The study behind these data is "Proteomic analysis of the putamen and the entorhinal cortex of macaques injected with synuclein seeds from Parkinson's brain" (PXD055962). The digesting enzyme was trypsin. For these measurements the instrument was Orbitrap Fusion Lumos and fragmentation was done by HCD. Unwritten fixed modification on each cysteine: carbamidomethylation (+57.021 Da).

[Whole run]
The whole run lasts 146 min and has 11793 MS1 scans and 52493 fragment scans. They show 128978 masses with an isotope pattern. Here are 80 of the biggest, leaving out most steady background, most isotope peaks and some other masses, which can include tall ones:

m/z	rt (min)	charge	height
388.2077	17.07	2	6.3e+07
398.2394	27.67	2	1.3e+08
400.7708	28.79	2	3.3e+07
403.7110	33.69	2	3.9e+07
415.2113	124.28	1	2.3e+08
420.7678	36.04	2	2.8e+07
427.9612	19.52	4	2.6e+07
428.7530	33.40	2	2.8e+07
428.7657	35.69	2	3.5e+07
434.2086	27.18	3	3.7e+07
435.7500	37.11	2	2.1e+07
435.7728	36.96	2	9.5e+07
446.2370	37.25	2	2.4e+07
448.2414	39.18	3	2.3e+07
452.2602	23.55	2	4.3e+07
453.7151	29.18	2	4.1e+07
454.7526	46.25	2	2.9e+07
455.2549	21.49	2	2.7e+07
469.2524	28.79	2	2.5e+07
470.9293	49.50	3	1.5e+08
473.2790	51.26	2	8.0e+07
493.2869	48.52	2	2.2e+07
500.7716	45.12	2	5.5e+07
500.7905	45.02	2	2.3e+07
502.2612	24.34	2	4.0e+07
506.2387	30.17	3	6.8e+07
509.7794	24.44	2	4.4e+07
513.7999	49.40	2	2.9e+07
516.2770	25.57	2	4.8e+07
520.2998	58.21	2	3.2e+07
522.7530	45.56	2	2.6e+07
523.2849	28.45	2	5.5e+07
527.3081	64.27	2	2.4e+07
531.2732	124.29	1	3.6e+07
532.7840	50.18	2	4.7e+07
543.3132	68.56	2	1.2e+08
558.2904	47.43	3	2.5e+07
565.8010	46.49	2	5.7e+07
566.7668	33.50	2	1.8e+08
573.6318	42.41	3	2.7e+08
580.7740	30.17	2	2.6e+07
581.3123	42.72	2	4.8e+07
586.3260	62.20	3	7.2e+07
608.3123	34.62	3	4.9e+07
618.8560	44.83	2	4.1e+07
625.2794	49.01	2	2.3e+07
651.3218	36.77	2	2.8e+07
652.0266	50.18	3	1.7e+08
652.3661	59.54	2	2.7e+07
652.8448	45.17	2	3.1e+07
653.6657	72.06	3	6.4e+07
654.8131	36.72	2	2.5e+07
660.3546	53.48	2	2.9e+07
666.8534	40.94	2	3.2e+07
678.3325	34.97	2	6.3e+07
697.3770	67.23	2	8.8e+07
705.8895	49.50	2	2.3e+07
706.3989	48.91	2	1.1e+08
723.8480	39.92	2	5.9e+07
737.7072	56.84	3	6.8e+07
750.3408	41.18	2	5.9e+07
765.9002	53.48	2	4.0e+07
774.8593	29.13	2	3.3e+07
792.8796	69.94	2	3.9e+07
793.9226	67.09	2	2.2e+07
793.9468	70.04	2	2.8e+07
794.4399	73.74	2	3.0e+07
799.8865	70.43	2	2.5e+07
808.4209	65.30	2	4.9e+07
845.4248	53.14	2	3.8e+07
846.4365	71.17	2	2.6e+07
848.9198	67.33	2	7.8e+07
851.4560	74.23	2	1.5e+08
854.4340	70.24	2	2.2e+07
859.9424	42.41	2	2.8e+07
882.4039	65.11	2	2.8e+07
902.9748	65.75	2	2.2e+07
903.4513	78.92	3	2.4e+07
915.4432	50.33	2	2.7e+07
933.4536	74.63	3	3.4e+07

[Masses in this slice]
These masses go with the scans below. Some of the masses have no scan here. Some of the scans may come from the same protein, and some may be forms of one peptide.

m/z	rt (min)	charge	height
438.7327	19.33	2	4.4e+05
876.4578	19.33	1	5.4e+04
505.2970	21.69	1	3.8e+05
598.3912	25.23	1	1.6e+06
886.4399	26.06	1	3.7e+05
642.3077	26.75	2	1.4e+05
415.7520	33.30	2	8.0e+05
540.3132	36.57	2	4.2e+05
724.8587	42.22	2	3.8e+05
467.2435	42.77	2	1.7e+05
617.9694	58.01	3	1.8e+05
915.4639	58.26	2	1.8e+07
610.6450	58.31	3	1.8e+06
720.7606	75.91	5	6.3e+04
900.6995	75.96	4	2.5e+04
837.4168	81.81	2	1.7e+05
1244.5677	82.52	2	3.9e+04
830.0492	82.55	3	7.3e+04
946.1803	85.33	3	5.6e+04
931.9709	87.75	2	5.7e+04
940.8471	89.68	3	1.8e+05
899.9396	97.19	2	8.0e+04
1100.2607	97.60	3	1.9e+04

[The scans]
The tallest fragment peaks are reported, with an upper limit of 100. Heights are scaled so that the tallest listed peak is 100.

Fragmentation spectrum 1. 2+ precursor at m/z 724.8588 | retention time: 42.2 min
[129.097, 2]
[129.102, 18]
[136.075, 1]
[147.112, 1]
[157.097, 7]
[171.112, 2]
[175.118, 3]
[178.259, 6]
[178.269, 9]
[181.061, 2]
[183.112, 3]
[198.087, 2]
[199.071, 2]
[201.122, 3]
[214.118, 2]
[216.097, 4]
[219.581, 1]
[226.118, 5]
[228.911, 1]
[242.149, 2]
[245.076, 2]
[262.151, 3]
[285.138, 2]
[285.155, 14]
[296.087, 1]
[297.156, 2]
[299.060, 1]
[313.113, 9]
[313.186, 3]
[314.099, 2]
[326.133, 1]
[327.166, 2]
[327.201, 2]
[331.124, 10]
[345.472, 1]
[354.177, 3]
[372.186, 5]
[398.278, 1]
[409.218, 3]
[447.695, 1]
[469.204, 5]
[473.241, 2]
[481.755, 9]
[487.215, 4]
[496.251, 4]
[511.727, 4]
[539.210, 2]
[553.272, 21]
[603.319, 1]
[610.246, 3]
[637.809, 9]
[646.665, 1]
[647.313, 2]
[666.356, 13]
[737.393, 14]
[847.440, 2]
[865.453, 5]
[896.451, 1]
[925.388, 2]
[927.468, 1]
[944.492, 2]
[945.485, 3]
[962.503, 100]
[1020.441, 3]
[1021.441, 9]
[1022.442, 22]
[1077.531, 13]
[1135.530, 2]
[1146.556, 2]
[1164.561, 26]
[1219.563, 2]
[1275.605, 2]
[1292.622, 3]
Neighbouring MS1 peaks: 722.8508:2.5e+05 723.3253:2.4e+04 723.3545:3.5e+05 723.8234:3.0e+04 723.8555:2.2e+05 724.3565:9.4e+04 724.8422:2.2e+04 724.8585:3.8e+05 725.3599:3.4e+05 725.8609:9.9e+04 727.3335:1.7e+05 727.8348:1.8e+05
Matches: {"GVQSDPQALGSFSR": "99%"}
Source protein: Tubulin-specific chaperone D (TBCD, A0A096NTQ7, Papio anubis)
Peak assignments:
175.118,y1 +R
262.151,y2 +S
409.218,y3 +F
496.251,y4 +S
553.272,y5 +G
666.356,y6 +L
737.393,y7 +A
865.453,y8 +Q
962.503,y9 +P
481.755,y9²⁺
1077.531,y10 +D
1164.561,y11 +S
1292.622,y12 +Q
157.097,b2 +GV
285.155,b3 +Q
372.186,b4 +S
487.215,b5 +D
896.451,b9
847.440,y8-H2O
944.492,y9-H2O
945.485,y9-NH3
473.241,y9-NH3²⁺
1146.556,y11-H2O
1275.605,y12-NH3
637.809,y12-H2O²⁺
354.177,b4-H2O
469.204,b5-H2O
129.102,a2
171.112,int(LG)
198.087,int(QS-H2O)
216.097,int(QS)
226.118,int(PQ)
242.149,int(ALG)
297.156,int(PQA)
313.113,int(QSD-H2O)
313.186,int(QAL)
331.124,int(QSD)

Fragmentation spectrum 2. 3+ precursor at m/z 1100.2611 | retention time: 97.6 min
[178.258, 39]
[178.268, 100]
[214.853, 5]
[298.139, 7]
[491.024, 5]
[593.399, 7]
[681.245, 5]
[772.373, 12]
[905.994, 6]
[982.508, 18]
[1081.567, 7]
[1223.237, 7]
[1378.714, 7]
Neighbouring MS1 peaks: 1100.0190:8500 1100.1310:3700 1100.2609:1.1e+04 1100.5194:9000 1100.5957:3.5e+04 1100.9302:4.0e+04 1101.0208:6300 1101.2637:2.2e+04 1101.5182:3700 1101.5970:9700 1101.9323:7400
Matches: {"LGVPLLPLTPAVYTGAVEEPAEVPIPEQGWR": "60%", "another sequence or form": "40%"}
Source protein: Acyl-CoA synthetase family member 3 (ACSF3, A0A096N816, Papio anubis), if the peptide is right
Peak assignments:
772.373,y6
982.508,y8 +PI
1081.567,y9 +V
1378.714,y12 +PAE
593.399,b6
298.139,int(EPA)

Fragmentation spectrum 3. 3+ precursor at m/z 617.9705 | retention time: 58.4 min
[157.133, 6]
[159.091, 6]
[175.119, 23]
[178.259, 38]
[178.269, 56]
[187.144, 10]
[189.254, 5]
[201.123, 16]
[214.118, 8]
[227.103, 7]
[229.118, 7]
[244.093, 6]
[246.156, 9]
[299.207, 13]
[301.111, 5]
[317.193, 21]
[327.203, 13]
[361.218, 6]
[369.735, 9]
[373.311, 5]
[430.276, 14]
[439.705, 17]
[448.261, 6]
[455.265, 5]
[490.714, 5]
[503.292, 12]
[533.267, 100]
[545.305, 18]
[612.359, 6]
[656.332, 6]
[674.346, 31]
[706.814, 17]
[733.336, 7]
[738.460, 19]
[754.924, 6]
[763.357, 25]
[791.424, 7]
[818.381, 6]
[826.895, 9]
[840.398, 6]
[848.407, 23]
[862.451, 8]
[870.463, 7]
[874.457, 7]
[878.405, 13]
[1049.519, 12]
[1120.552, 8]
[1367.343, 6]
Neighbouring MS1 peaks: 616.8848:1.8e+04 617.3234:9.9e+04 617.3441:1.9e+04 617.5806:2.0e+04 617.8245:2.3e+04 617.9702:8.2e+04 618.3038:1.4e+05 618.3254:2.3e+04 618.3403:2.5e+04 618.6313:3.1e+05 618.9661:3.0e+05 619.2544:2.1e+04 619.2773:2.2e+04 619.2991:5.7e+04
Matches: {"GVGIISEGNETVEDIAAR with a sodium ion in place of a proton (+21.982 Da) (unlocalised)": "90%"}
Source protein: Sodium/potassium-transporting ATPase subunit alpha (ATP1A3, A0A2I3LDI5, Papio anubis)
Peak assignments:
175.119,y1 +R
246.156,y2 +A
317.193,y3 +A
430.276,y4 +I
545.305,y5 +D
674.346,y6 +E
874.457,y8 +TV
706.814,y13²⁺
763.357,y14²⁺ +I
848.407,y16²⁺ +GI
214.118,b3 +GVG
327.203,b4 +I
656.332,y6-H2O
299.207,a4
301.111,int(GNE)

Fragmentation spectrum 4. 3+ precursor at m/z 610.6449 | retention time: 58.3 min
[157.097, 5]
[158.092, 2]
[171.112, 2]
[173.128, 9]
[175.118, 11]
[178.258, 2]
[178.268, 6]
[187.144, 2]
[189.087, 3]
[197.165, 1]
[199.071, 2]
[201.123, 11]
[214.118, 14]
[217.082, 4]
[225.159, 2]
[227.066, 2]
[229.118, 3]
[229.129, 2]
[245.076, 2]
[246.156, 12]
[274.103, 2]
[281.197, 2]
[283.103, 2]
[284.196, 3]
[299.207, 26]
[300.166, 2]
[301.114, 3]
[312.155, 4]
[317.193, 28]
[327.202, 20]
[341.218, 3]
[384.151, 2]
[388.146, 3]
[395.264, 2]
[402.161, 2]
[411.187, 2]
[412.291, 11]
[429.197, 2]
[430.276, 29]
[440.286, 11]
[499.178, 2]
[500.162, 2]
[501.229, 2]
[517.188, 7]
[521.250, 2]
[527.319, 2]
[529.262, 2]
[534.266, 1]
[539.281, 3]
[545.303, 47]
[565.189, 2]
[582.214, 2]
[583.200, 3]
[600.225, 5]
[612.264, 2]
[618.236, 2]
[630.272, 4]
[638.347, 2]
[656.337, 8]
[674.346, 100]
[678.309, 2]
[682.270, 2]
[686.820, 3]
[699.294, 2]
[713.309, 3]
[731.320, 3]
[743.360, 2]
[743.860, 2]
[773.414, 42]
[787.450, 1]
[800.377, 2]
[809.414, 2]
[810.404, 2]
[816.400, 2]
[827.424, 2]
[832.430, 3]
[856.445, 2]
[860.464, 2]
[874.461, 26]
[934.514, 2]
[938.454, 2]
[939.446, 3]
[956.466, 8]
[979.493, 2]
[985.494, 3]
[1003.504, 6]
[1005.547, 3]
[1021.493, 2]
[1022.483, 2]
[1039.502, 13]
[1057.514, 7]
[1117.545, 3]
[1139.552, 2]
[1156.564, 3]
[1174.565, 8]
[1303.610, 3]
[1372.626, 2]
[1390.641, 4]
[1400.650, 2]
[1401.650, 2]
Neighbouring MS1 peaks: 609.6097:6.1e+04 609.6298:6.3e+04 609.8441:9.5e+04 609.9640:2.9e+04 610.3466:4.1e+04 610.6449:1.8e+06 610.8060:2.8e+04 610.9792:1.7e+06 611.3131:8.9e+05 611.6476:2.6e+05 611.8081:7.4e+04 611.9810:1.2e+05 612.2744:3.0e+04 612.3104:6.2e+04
Relative to scan 3, the neutral mass is about 21.98 Da lighter. The peaks in common include scan 3's b4, y1, y2, y3, y4, y5, y6 and y8.
Matches: {"GVGIISEGNETVEDIAAR": "99%"}
Source protein: Sodium/potassium-transporting ATPase subunit alpha (ATP1A3, A0A2I3LDI5, Papio anubis)
Peak assignments:
175.118,y1 +R
246.156,y2 +A
317.193,y3 +A
430.276,y4 +I
545.303,y5 +D
674.346,y6 +E
773.414,y7 +V
874.461,y8 +T
1003.504,y9 +E
1117.545,y10 +N
1174.565,y11 +G
1303.610,y12 +E
1390.641,y13 +S
157.097,b2 +GV
214.118,b3 +G
327.202,b4 +I
440.286,b5 +I
527.319,b6 +S
827.424,b9 +EGN
956.466,b10 +E
1057.514,b11 +T
1400.650,b14 +VED
158.092,y1-NH3
229.129,y2-NH3
300.166,y3-NH3
656.337,y6-H2O
856.445,y8-H2O
985.494,y9-H2O
1372.626,y13-H2O
686.820,y13-H2O²⁺
743.360,y14-H2O²⁺
743.860,y14-NH3²⁺
638.347,b7-H2O
809.414,b9-H2O
810.404,b9-NH3
938.454,b10-H2O
939.446,b10-NH3
1039.502,b11-H2O
1139.552,b12-NH3
299.207,a4
412.291,a5
171.112,int(GI)
173.128,int(IS-CO)
189.087,int(SE-CO)
199.071,int(SE-H2O)
201.123,int(IS)
217.082,int(SE)
227.066,int(ED-H2O)
229.118,int(VE)
245.076,int(ED)
274.103,int(SEG)
283.103,int(EGN-H2O)
284.196,int(GII)
301.114,int(EGN)
388.146,int(SEGN)
402.161,int(GNET)
429.197,int(EDIA)
1401.650,b14 13C

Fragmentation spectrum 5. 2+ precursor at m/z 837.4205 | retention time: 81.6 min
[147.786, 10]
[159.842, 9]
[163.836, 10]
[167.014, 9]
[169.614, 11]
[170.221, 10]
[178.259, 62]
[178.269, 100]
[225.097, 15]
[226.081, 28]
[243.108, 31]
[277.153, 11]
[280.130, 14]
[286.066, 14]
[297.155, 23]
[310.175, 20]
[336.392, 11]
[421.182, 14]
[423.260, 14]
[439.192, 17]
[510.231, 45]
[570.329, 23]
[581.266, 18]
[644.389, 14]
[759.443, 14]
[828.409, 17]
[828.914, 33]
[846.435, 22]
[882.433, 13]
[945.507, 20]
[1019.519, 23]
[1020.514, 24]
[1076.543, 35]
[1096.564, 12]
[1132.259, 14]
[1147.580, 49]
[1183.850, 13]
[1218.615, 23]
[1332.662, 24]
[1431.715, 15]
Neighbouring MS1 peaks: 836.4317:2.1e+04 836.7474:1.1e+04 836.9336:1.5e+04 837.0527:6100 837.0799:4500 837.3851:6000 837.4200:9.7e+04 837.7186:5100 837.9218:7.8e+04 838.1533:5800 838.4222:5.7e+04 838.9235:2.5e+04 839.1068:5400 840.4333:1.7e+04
Matches: {"QNVNAAMVFEFLYK": "99%"}
Source protein: AP-2 complex subunit mu (AP2M1, A0A2I3MT63, Papio anubis)
Peak assignments:
310.175,y2 +YK
423.260,y3 +L
570.329,y4 +F
846.435,y6 +FE
945.507,y7 +V
1076.543,y8 +M
1147.580,y9 +A
1218.615,y10 +A
1332.662,y11 +N
1431.715,y12 +V
243.108,b2 +QN
828.409,b8
225.097,b2-H2O
226.081,b2-NH3
439.192,b4-NH3
510.231,b5-NH3
581.266,b6-NH3
828.914,parent-NH3²⁺
277.153,int(LY)

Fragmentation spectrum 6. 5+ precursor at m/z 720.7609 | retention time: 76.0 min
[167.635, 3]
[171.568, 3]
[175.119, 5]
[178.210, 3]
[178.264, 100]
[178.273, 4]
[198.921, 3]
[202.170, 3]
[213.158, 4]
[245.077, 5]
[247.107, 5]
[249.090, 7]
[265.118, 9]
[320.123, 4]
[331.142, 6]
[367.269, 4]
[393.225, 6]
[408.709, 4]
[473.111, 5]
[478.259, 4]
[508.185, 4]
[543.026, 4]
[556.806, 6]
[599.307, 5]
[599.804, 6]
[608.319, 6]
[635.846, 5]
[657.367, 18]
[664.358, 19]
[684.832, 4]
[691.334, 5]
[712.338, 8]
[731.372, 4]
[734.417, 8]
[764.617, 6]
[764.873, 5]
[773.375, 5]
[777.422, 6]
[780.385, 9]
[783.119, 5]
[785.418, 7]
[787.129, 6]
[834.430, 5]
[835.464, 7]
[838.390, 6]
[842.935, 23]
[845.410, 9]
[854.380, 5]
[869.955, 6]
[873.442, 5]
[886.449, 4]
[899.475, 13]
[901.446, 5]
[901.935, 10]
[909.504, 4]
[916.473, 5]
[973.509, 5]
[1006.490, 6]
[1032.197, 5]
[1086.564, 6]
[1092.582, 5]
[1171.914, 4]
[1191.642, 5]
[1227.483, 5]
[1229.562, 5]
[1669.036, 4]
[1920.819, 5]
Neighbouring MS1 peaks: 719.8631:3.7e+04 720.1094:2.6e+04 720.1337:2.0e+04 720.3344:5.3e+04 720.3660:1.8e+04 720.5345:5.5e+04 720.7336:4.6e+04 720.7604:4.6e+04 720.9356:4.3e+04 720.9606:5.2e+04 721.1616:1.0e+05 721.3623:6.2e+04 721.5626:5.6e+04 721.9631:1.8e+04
Matches: {"ACVIHGTDLKDFTSEQIDEILQNHTEIVFAR": "90%"}
Source protein: Sodium/potassium-transporting ATPase subunit alpha (ATP1A3, A0A2I3LDI5, Papio anubis)
Peak assignments:
175.119,y1 +R
393.225,y3 +FA
734.417,y6 +EIV
835.464,y7 +T
1086.564,y9 +NH
664.358,y11²⁺ +LQ
785.418,y13²⁺ +EI
842.935,y14²⁺ +D
899.475,y15²⁺ +I
331.142,b3 +ACV
854.380,b8
773.375,b14²⁺
599.307,y10-NH3²⁺
599.804,y10-NH3²⁺ 13C

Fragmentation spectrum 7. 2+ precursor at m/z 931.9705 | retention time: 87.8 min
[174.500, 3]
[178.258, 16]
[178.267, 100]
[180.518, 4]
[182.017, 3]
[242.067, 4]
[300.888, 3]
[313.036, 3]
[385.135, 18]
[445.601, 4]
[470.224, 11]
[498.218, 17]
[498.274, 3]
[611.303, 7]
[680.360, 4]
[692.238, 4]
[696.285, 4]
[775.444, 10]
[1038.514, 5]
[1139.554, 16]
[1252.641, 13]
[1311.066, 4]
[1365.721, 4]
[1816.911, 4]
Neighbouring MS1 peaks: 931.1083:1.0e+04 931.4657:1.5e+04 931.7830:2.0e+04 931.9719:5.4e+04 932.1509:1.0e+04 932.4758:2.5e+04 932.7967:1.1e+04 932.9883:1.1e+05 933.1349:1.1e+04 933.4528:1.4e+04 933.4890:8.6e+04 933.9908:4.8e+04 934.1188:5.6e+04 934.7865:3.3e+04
Matches: {"WAQGAPELEQERRHR": "40%", "another sequence or form": "60%"}
Source protein: Cysteine protease (ATG4D, A0A0A0MUM9, Papio anubis), if the peptide is right
Peak assignments:
1252.641,y9
611.303,b6

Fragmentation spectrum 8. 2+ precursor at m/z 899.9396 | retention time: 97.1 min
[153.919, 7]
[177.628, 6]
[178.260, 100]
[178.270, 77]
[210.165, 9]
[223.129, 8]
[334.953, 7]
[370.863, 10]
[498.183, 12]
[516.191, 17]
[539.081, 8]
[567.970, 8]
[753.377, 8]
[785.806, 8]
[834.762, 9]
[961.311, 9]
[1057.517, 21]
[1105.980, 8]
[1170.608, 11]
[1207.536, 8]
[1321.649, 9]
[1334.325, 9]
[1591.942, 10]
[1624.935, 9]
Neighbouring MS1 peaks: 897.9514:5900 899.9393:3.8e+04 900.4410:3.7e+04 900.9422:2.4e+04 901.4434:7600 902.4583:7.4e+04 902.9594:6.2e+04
Matches: {"(ac)-AEGDTLLSVDYEIFGK": "60%", "another sequence or form": "40%"}
Source protein: Acylphosphatase (A0A096NS49, Papio anubis), if the peptide is right
Peak assignments:
1057.517,y9
1170.608,y10 +L
516.191,b5
498.183,b5-H2O

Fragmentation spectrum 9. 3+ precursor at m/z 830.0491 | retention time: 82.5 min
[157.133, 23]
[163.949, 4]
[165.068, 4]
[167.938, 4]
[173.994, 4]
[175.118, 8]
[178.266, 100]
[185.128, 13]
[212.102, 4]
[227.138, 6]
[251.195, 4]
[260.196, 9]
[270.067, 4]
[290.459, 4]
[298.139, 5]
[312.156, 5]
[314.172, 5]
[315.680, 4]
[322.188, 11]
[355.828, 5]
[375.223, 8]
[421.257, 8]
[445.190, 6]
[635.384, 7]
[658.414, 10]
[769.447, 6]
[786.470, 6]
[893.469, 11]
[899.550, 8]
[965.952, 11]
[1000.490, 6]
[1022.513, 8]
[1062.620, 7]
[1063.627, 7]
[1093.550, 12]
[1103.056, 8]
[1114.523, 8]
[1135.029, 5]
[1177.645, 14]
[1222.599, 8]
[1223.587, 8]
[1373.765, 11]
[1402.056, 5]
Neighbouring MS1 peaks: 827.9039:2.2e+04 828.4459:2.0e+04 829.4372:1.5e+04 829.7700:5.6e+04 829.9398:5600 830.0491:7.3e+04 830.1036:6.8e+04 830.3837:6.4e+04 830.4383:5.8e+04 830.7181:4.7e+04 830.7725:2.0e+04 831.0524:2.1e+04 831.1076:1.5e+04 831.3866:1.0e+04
Matches: {"(ac)-ALSDEPAAGGPEEEAEEETLVFR": "99%"}
Source protein: Tubulin-specific chaperone D (TBCD, A0A096NTQ7, Papio anubis)
Peak assignments:
175.118,y1 +R
322.188,y2 +F
421.257,y3 +V
635.384,y5 +TL
893.469,y7 +EE
1022.513,y8 +E
1093.550,y9 +A
1222.599,y10 +E
965.952,y18²⁺
227.138,b2 +(ac)-AL
314.172,b3 +S
212.102,int(GGP)
298.139,int(EPA)
445.190,int(LSDE)
Another precursor seems to contribute: ALVSEEGEGKNPVDYIQGLLDLK [z=3] - b2 185.128, y2 260.196, y3 375.223, y6 658.414, y7 786.470, y8 899.550, b10 1000.490, y9 1062.620, y10 1177.645, y12 1373.765

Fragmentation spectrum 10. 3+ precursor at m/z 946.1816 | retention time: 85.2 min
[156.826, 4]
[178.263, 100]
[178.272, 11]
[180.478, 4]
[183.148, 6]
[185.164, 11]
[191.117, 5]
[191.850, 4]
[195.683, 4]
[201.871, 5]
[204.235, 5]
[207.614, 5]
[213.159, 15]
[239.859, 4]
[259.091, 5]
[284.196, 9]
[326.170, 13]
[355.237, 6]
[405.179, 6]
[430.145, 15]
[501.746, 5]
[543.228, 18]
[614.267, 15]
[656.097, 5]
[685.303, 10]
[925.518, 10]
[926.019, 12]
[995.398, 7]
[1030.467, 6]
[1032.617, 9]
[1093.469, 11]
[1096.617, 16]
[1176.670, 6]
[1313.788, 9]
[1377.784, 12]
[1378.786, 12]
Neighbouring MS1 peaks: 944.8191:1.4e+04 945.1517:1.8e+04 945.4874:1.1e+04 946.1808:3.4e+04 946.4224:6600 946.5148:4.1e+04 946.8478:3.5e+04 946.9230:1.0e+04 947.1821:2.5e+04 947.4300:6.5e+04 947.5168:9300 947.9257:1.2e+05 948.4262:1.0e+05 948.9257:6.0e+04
Matches: {"IVAFADAAVEPIDFPIAPVHAVSM(ox)VLK": "60%", "another sequence or form": "40%"}
Source protein: Acetyl-CoA acetyltransferase, mitochondrial (ACAT1, A0A096MZB0, Papio anubis), if the peptide is right
Peak assignments:
1096.617,y10
1377.784,y13 +PIA
925.518,y17²⁺
213.159,b2 +IV
284.196,b3 +A
1032.617,y10-CH4SO
1313.788,y13-CH4SO
185.164,a2
926.019,y17²⁺ 13C
1378.786,y13 13C

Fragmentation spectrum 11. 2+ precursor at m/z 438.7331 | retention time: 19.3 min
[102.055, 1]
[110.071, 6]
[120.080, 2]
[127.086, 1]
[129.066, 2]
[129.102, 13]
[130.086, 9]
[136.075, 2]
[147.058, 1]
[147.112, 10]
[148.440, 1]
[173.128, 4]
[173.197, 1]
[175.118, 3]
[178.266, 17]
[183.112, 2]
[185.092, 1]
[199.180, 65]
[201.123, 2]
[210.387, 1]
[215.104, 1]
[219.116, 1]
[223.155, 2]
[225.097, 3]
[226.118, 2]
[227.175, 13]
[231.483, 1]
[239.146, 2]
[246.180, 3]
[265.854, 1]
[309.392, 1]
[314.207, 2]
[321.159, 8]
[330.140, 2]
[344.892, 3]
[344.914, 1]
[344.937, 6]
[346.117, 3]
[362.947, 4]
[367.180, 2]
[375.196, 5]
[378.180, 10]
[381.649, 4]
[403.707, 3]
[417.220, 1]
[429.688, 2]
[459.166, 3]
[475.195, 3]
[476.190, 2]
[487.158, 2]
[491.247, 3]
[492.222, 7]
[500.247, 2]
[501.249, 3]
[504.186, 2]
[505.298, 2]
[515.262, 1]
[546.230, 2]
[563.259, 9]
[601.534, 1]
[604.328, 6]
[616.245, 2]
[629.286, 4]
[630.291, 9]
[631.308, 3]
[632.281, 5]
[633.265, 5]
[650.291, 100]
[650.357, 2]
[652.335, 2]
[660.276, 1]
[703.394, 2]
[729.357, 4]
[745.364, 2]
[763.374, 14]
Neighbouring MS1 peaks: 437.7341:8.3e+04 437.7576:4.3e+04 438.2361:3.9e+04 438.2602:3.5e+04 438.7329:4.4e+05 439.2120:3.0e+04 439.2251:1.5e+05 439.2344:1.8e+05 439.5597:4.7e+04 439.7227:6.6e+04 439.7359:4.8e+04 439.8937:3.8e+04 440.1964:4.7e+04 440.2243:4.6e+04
Matches: {"LISAQGCK": "99%"}
Source protein: a variant or close relative of Sodium/potassium-transporting ATPase subunit alpha (ATP1A3, A0A2I3LDI5, Papio anubis)
Peak assignments:
147.112,y1 +K
492.222,y4 +QGC
563.259,y5 +A
650.291,y6 +S
763.374,y7 +I
227.175,b2 +LI
314.207,b3 +S
129.102,y1-H2O
130.086,y1-NH3
475.195,y4-NH3
546.230,y5-NH3
632.281,y6-H2O
633.265,y6-NH3
745.364,y7-H2O
199.180,a2
173.128,int(IS-CO)
183.112,int(IS-H2O)
201.123,int(IS)
346.117,int(QGC)

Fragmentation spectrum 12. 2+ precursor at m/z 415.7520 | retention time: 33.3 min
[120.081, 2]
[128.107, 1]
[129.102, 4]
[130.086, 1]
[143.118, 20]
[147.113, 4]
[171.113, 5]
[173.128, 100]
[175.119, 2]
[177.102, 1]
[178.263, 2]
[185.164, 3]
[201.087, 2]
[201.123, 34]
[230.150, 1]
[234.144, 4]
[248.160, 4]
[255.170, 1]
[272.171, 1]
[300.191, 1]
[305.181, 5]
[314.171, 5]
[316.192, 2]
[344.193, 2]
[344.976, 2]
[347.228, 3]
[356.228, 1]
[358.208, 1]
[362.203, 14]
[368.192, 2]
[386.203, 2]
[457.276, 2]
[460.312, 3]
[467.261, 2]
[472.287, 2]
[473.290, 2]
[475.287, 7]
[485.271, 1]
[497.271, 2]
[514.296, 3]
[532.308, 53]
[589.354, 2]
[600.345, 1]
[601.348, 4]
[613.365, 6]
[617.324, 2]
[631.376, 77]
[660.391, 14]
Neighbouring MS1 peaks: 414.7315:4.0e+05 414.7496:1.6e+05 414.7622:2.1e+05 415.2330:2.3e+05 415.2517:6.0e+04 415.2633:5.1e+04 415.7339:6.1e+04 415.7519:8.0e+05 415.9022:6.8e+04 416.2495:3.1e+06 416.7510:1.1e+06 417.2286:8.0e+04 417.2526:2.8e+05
Matches: {"AVAEILSK": "90%"}
Source protein: SH3 domain containing GRB2 like 3, endophilin A3 (SH3GL3, A0A2I3N7A0, Papio anubis)
Peak assignments:
147.113,y1 +K
234.144,y2 +S
347.228,y3 +L
460.312,y4 +I
589.354,y5 +E
660.391,y6 +A
171.113,b2 +AV
129.102,y1-H2O
130.086,y1-NH3
143.118,a2
Another precursor seems to contribute: SLVGLGGTK [z=2] - b2 201.123, y2 248.160, b3 300.191, y3 305.181, y4 362.203, y5 475.287, y6 532.308, y7 631.376

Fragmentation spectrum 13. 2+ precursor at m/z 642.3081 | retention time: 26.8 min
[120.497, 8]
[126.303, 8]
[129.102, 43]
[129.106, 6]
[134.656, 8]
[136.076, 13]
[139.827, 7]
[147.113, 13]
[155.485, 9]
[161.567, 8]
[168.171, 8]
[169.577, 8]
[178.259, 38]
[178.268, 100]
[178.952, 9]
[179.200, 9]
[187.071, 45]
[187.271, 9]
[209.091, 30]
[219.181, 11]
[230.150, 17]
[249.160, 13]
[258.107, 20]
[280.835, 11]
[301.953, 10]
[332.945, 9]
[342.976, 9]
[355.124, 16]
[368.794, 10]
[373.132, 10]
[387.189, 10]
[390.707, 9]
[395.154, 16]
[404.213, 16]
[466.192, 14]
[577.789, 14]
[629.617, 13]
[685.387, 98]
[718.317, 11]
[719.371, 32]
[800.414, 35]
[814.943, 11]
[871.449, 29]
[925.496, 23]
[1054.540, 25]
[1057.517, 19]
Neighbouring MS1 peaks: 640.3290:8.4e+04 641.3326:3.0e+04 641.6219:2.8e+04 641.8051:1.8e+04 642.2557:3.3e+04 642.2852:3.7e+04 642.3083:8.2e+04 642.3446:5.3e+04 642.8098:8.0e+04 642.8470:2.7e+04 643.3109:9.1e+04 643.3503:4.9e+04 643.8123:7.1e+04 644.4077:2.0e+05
Matches: {"EPGEADPAIQEK": "99%"}
Source protein: Tubulin-specific chaperone D (TBCD, A0A096NTQ7, Papio anubis)
Peak assignments:
147.113,y1 +K
404.213,y3 +QE
685.387,y6 +PAI
800.414,y7 +D
871.449,y8 +A
1057.517,y10 +GE
577.789,y11²⁺ +P
129.102,y1-H2O
387.189,y3-NH3
209.091,b2-H2O
395.154,b4-H2O
466.192,b5-H2O
258.107,int(GEA)

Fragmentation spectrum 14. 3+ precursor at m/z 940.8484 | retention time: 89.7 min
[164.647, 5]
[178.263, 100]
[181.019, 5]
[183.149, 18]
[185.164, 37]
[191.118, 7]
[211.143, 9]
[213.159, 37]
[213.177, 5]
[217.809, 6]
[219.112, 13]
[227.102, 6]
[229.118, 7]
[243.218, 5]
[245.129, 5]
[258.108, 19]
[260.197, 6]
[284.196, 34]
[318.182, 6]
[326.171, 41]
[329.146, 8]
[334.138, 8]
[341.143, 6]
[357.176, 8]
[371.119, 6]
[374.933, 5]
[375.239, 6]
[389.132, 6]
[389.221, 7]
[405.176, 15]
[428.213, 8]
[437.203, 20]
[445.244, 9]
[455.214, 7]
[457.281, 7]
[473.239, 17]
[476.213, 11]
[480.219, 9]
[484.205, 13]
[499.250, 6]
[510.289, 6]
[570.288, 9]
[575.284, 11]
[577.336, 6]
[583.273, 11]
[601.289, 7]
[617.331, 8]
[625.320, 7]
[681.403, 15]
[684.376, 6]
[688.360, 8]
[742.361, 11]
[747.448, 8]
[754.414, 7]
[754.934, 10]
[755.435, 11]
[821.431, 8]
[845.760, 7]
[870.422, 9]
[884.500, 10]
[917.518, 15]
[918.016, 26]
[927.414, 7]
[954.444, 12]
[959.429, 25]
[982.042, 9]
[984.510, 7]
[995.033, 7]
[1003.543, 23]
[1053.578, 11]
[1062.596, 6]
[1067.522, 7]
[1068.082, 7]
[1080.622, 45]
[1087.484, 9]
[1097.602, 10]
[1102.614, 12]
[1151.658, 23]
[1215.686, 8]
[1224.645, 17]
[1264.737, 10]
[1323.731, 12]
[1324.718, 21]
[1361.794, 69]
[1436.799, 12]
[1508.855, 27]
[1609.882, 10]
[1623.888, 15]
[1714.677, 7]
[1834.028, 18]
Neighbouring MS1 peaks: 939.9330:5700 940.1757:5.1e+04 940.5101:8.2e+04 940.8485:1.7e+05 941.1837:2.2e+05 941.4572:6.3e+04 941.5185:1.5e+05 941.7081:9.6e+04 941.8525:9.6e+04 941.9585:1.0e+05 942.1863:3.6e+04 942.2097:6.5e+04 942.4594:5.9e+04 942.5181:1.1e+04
Matches: {"IVAFADAAVEPIDFPIAPVHAVSMVLK": "99%"}
Source protein: Acetyl-CoA acetyltransferase, mitochondrial (ACAT1, A0A096MZB0, Papio anubis)
Peak assignments:
260.197,y2 +LK
577.336,y5 +SMV
747.448,y7 +AV
884.500,y8 +H
1080.622,y10 +PV
1151.658,y11 +A
1264.737,y12 +I
1361.794,y13 +P
681.403,y13²⁺
1508.855,y14 +F
754.934,y14²⁺
1623.888,y15 +D
1834.028,y17 +PI
917.518,y17²⁺
982.042,y18²⁺ +E
1102.614,y21²⁺ +AAV
213.159,b2 +IV
284.196,b3 +A
617.331,b6 +FAD
688.360,b7 +A
185.164,a2
258.108,int(ADA)
318.182,int(VAF)
326.171,int(VEP)
329.146,int(ADAA)
334.138,int(FAD)
357.176,int(DAAV)
389.221,int(VAFA)
405.176,int(AFAD)
455.214,int(EPID)
473.239,int(PIDF)
570.288,int(PIDFP)
755.435,y14²⁺ 13C
918.016,y17²⁺ 13C

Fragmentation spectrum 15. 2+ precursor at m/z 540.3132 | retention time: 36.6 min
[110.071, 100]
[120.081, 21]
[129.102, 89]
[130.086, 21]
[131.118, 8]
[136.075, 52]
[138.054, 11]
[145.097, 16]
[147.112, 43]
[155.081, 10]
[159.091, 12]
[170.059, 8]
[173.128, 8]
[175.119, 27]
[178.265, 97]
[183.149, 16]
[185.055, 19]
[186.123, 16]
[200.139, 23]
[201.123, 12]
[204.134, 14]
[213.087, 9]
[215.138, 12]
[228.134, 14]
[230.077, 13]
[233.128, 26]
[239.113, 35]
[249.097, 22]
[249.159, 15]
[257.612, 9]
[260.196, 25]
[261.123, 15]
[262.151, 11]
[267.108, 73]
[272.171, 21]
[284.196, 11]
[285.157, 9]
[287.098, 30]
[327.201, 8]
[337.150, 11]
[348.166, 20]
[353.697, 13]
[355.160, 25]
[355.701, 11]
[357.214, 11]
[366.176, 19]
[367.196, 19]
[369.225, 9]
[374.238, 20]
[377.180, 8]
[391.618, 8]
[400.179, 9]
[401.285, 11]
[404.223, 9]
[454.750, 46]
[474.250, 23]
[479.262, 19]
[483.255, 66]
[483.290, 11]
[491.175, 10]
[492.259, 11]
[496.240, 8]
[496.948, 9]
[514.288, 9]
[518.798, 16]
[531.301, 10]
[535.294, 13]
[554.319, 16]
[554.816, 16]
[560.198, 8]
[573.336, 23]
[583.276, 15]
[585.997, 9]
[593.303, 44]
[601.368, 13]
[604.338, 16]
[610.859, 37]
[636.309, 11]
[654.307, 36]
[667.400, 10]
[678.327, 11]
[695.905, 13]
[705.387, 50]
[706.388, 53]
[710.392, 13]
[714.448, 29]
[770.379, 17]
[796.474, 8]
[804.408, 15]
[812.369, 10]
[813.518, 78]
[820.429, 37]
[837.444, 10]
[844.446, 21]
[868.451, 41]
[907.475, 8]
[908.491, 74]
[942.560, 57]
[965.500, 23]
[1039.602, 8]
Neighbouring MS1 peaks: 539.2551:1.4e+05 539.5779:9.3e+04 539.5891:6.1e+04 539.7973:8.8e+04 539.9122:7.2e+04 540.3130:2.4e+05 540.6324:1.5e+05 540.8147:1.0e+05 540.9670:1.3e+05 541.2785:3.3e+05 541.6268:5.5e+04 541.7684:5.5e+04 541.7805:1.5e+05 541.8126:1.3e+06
Matches: {"HEVININLK": "99%"}
Source protein: Glutathione S-transferase omega (A0A096P6I7, Papio anubis)
Peak assignments:
147.112,y1 +K
260.196,y2 +L
374.238,y3 +N
601.368,y5 +NI
714.448,y6 +I
813.518,y7 +V
942.560,y8 +E
267.108,b2 +HE
366.176,b3 +V
479.262,b4 +I
593.303,b5 +N
706.388,b6 +I
353.697,b6²⁺
820.429,b7 +N
129.102,y1-H2O
130.086,y1-NH3
357.214,y3-NH3
249.097,b2-H2O
348.166,b3-H2O
239.113,a2
327.201,int(VIN)
110.071,H immonium
Another precursor seems to contribute: WKPDYDSAASEYGK [z=3] - y2 204.134, y3 367.196, y4 496.240, y5 583.276, y6 654.307

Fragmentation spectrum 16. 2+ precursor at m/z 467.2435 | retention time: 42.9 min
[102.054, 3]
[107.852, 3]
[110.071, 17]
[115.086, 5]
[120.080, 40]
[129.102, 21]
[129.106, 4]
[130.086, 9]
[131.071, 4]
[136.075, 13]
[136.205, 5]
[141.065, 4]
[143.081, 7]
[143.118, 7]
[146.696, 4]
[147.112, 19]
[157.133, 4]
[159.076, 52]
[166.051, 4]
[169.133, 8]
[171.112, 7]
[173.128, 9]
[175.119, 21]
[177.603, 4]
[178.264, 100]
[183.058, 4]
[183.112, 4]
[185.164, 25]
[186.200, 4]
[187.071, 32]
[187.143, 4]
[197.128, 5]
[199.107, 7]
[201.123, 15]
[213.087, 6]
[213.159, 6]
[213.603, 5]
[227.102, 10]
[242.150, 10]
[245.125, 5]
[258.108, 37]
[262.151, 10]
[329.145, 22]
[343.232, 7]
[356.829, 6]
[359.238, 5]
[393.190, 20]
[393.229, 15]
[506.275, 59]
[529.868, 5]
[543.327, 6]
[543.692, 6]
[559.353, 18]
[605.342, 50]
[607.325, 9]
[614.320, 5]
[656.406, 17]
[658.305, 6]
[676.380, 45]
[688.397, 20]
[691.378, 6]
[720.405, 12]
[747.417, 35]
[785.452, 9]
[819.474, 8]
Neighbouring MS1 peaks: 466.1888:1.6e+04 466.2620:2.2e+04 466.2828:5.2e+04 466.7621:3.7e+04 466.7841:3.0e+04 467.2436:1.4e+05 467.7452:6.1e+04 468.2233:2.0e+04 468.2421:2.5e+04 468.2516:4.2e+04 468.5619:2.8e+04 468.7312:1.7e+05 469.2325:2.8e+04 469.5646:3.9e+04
Matches: {"DAAAVLMSR": "99%"}
Source protein: Tubulin-specific chaperone D (TBCD, A0A096NTQ7, Papio anubis)
Peak assignments:
175.119,y1 +R
262.151,y2 +S
393.190,y3 +M
506.275,y4 +L
605.342,y5 +V
676.380,y6 +A
747.417,y7 +A
187.071,b2 +DA
258.108,b3 +A
329.145,b4 +A
245.125,y2-NH3
159.076,a2
115.086,int(AA-CO)
143.081,int(AA)
143.118,int(AV-CO)
171.112,int(AV)
185.164,int(VL-CO)
213.159,int(VL)
242.150,int(AAV)
Another precursor seems to contribute: FPETVLAR [z=2] - y3 359.238, y5 559.353, y6 688.397, y7 785.452

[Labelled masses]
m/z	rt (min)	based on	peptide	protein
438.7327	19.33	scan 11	LISAQGCK	a variant or close relative of ATP1A3
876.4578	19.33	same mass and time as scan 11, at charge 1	LISAQGCK	a variant or close relative of ATP1A3
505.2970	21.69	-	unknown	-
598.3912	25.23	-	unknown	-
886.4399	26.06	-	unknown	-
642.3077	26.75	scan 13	EPGEADPAIQEK	TBCD
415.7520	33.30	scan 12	AVAEILSK	SH3GL3
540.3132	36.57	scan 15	HEVININLK	Glutathione S-transferase omega (A0A096P6I7)
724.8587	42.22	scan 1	GVQSDPQALGSFSR	TBCD
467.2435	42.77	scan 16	DAAAVLMSR	TBCD
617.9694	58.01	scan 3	GVGIISEGNETVEDIAAR, carrying a sodium ion in place of a proton (+21.982 Da) at an undetermined site	ATP1A3
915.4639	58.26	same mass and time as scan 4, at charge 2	GVGIISEGNETVEDIAAR	ATP1A3
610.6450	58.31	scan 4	GVGIISEGNETVEDIAAR	ATP1A3
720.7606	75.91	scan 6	ACVIHGTDLKDFTSEQIDEILQNHTEIVFAR	ATP1A3
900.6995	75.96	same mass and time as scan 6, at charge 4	ACVIHGTDLKDFTSEQIDEILQNHTEIVFAR	ATP1A3
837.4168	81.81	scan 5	QNVNAAMVFEFLYK	AP2M1
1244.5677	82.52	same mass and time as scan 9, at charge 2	(ac)-ALSDEPAAGGPEEEAEEETLVFR	TBCD
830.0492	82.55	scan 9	(ac)-ALSDEPAAGGPEEEAEEETLVFR	TBCD
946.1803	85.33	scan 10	IVAFADAAVEPIDFPIAPVHAVSM(ox)VLK (uncertain)	ACAT1, if the peptide is right
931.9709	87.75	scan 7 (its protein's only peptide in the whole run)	WAQGAPELEQERRHR (only a guess)	ATG4D, if the peptide is right (rests on one peptide)
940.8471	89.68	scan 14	IVAFADAAVEPIDFPIAPVHAVSMVLK	ACAT1
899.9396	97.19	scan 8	(ac)-AEGDTLLSVDYEIFGK (uncertain)	Acylphosphatase (A0A096NS49), if the peptide is right
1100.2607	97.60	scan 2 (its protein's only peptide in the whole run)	LGVPLLPLTPAVYTGAVEEPAEVPIPEQGWR (uncertain)	ACSF3, if the peptide is right (rests on one peptide)

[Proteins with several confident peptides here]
- Scans 1, 9, 13 and 16: 4 peptides of Tubulin-specific chaperone D (TBCD, A0A096NTQ7, Papio anubis). These scans cover residues 2-24, 205-213, 744-755 and 1011-1024 of its 1255 residues.
- Scans 3, 4, 6 and 11: 3 peptides of Sodium/potassium-transporting ATPase subunit alpha (ATP1A3, A0A2I3LDI5, Papio anubis) or of its close relatives.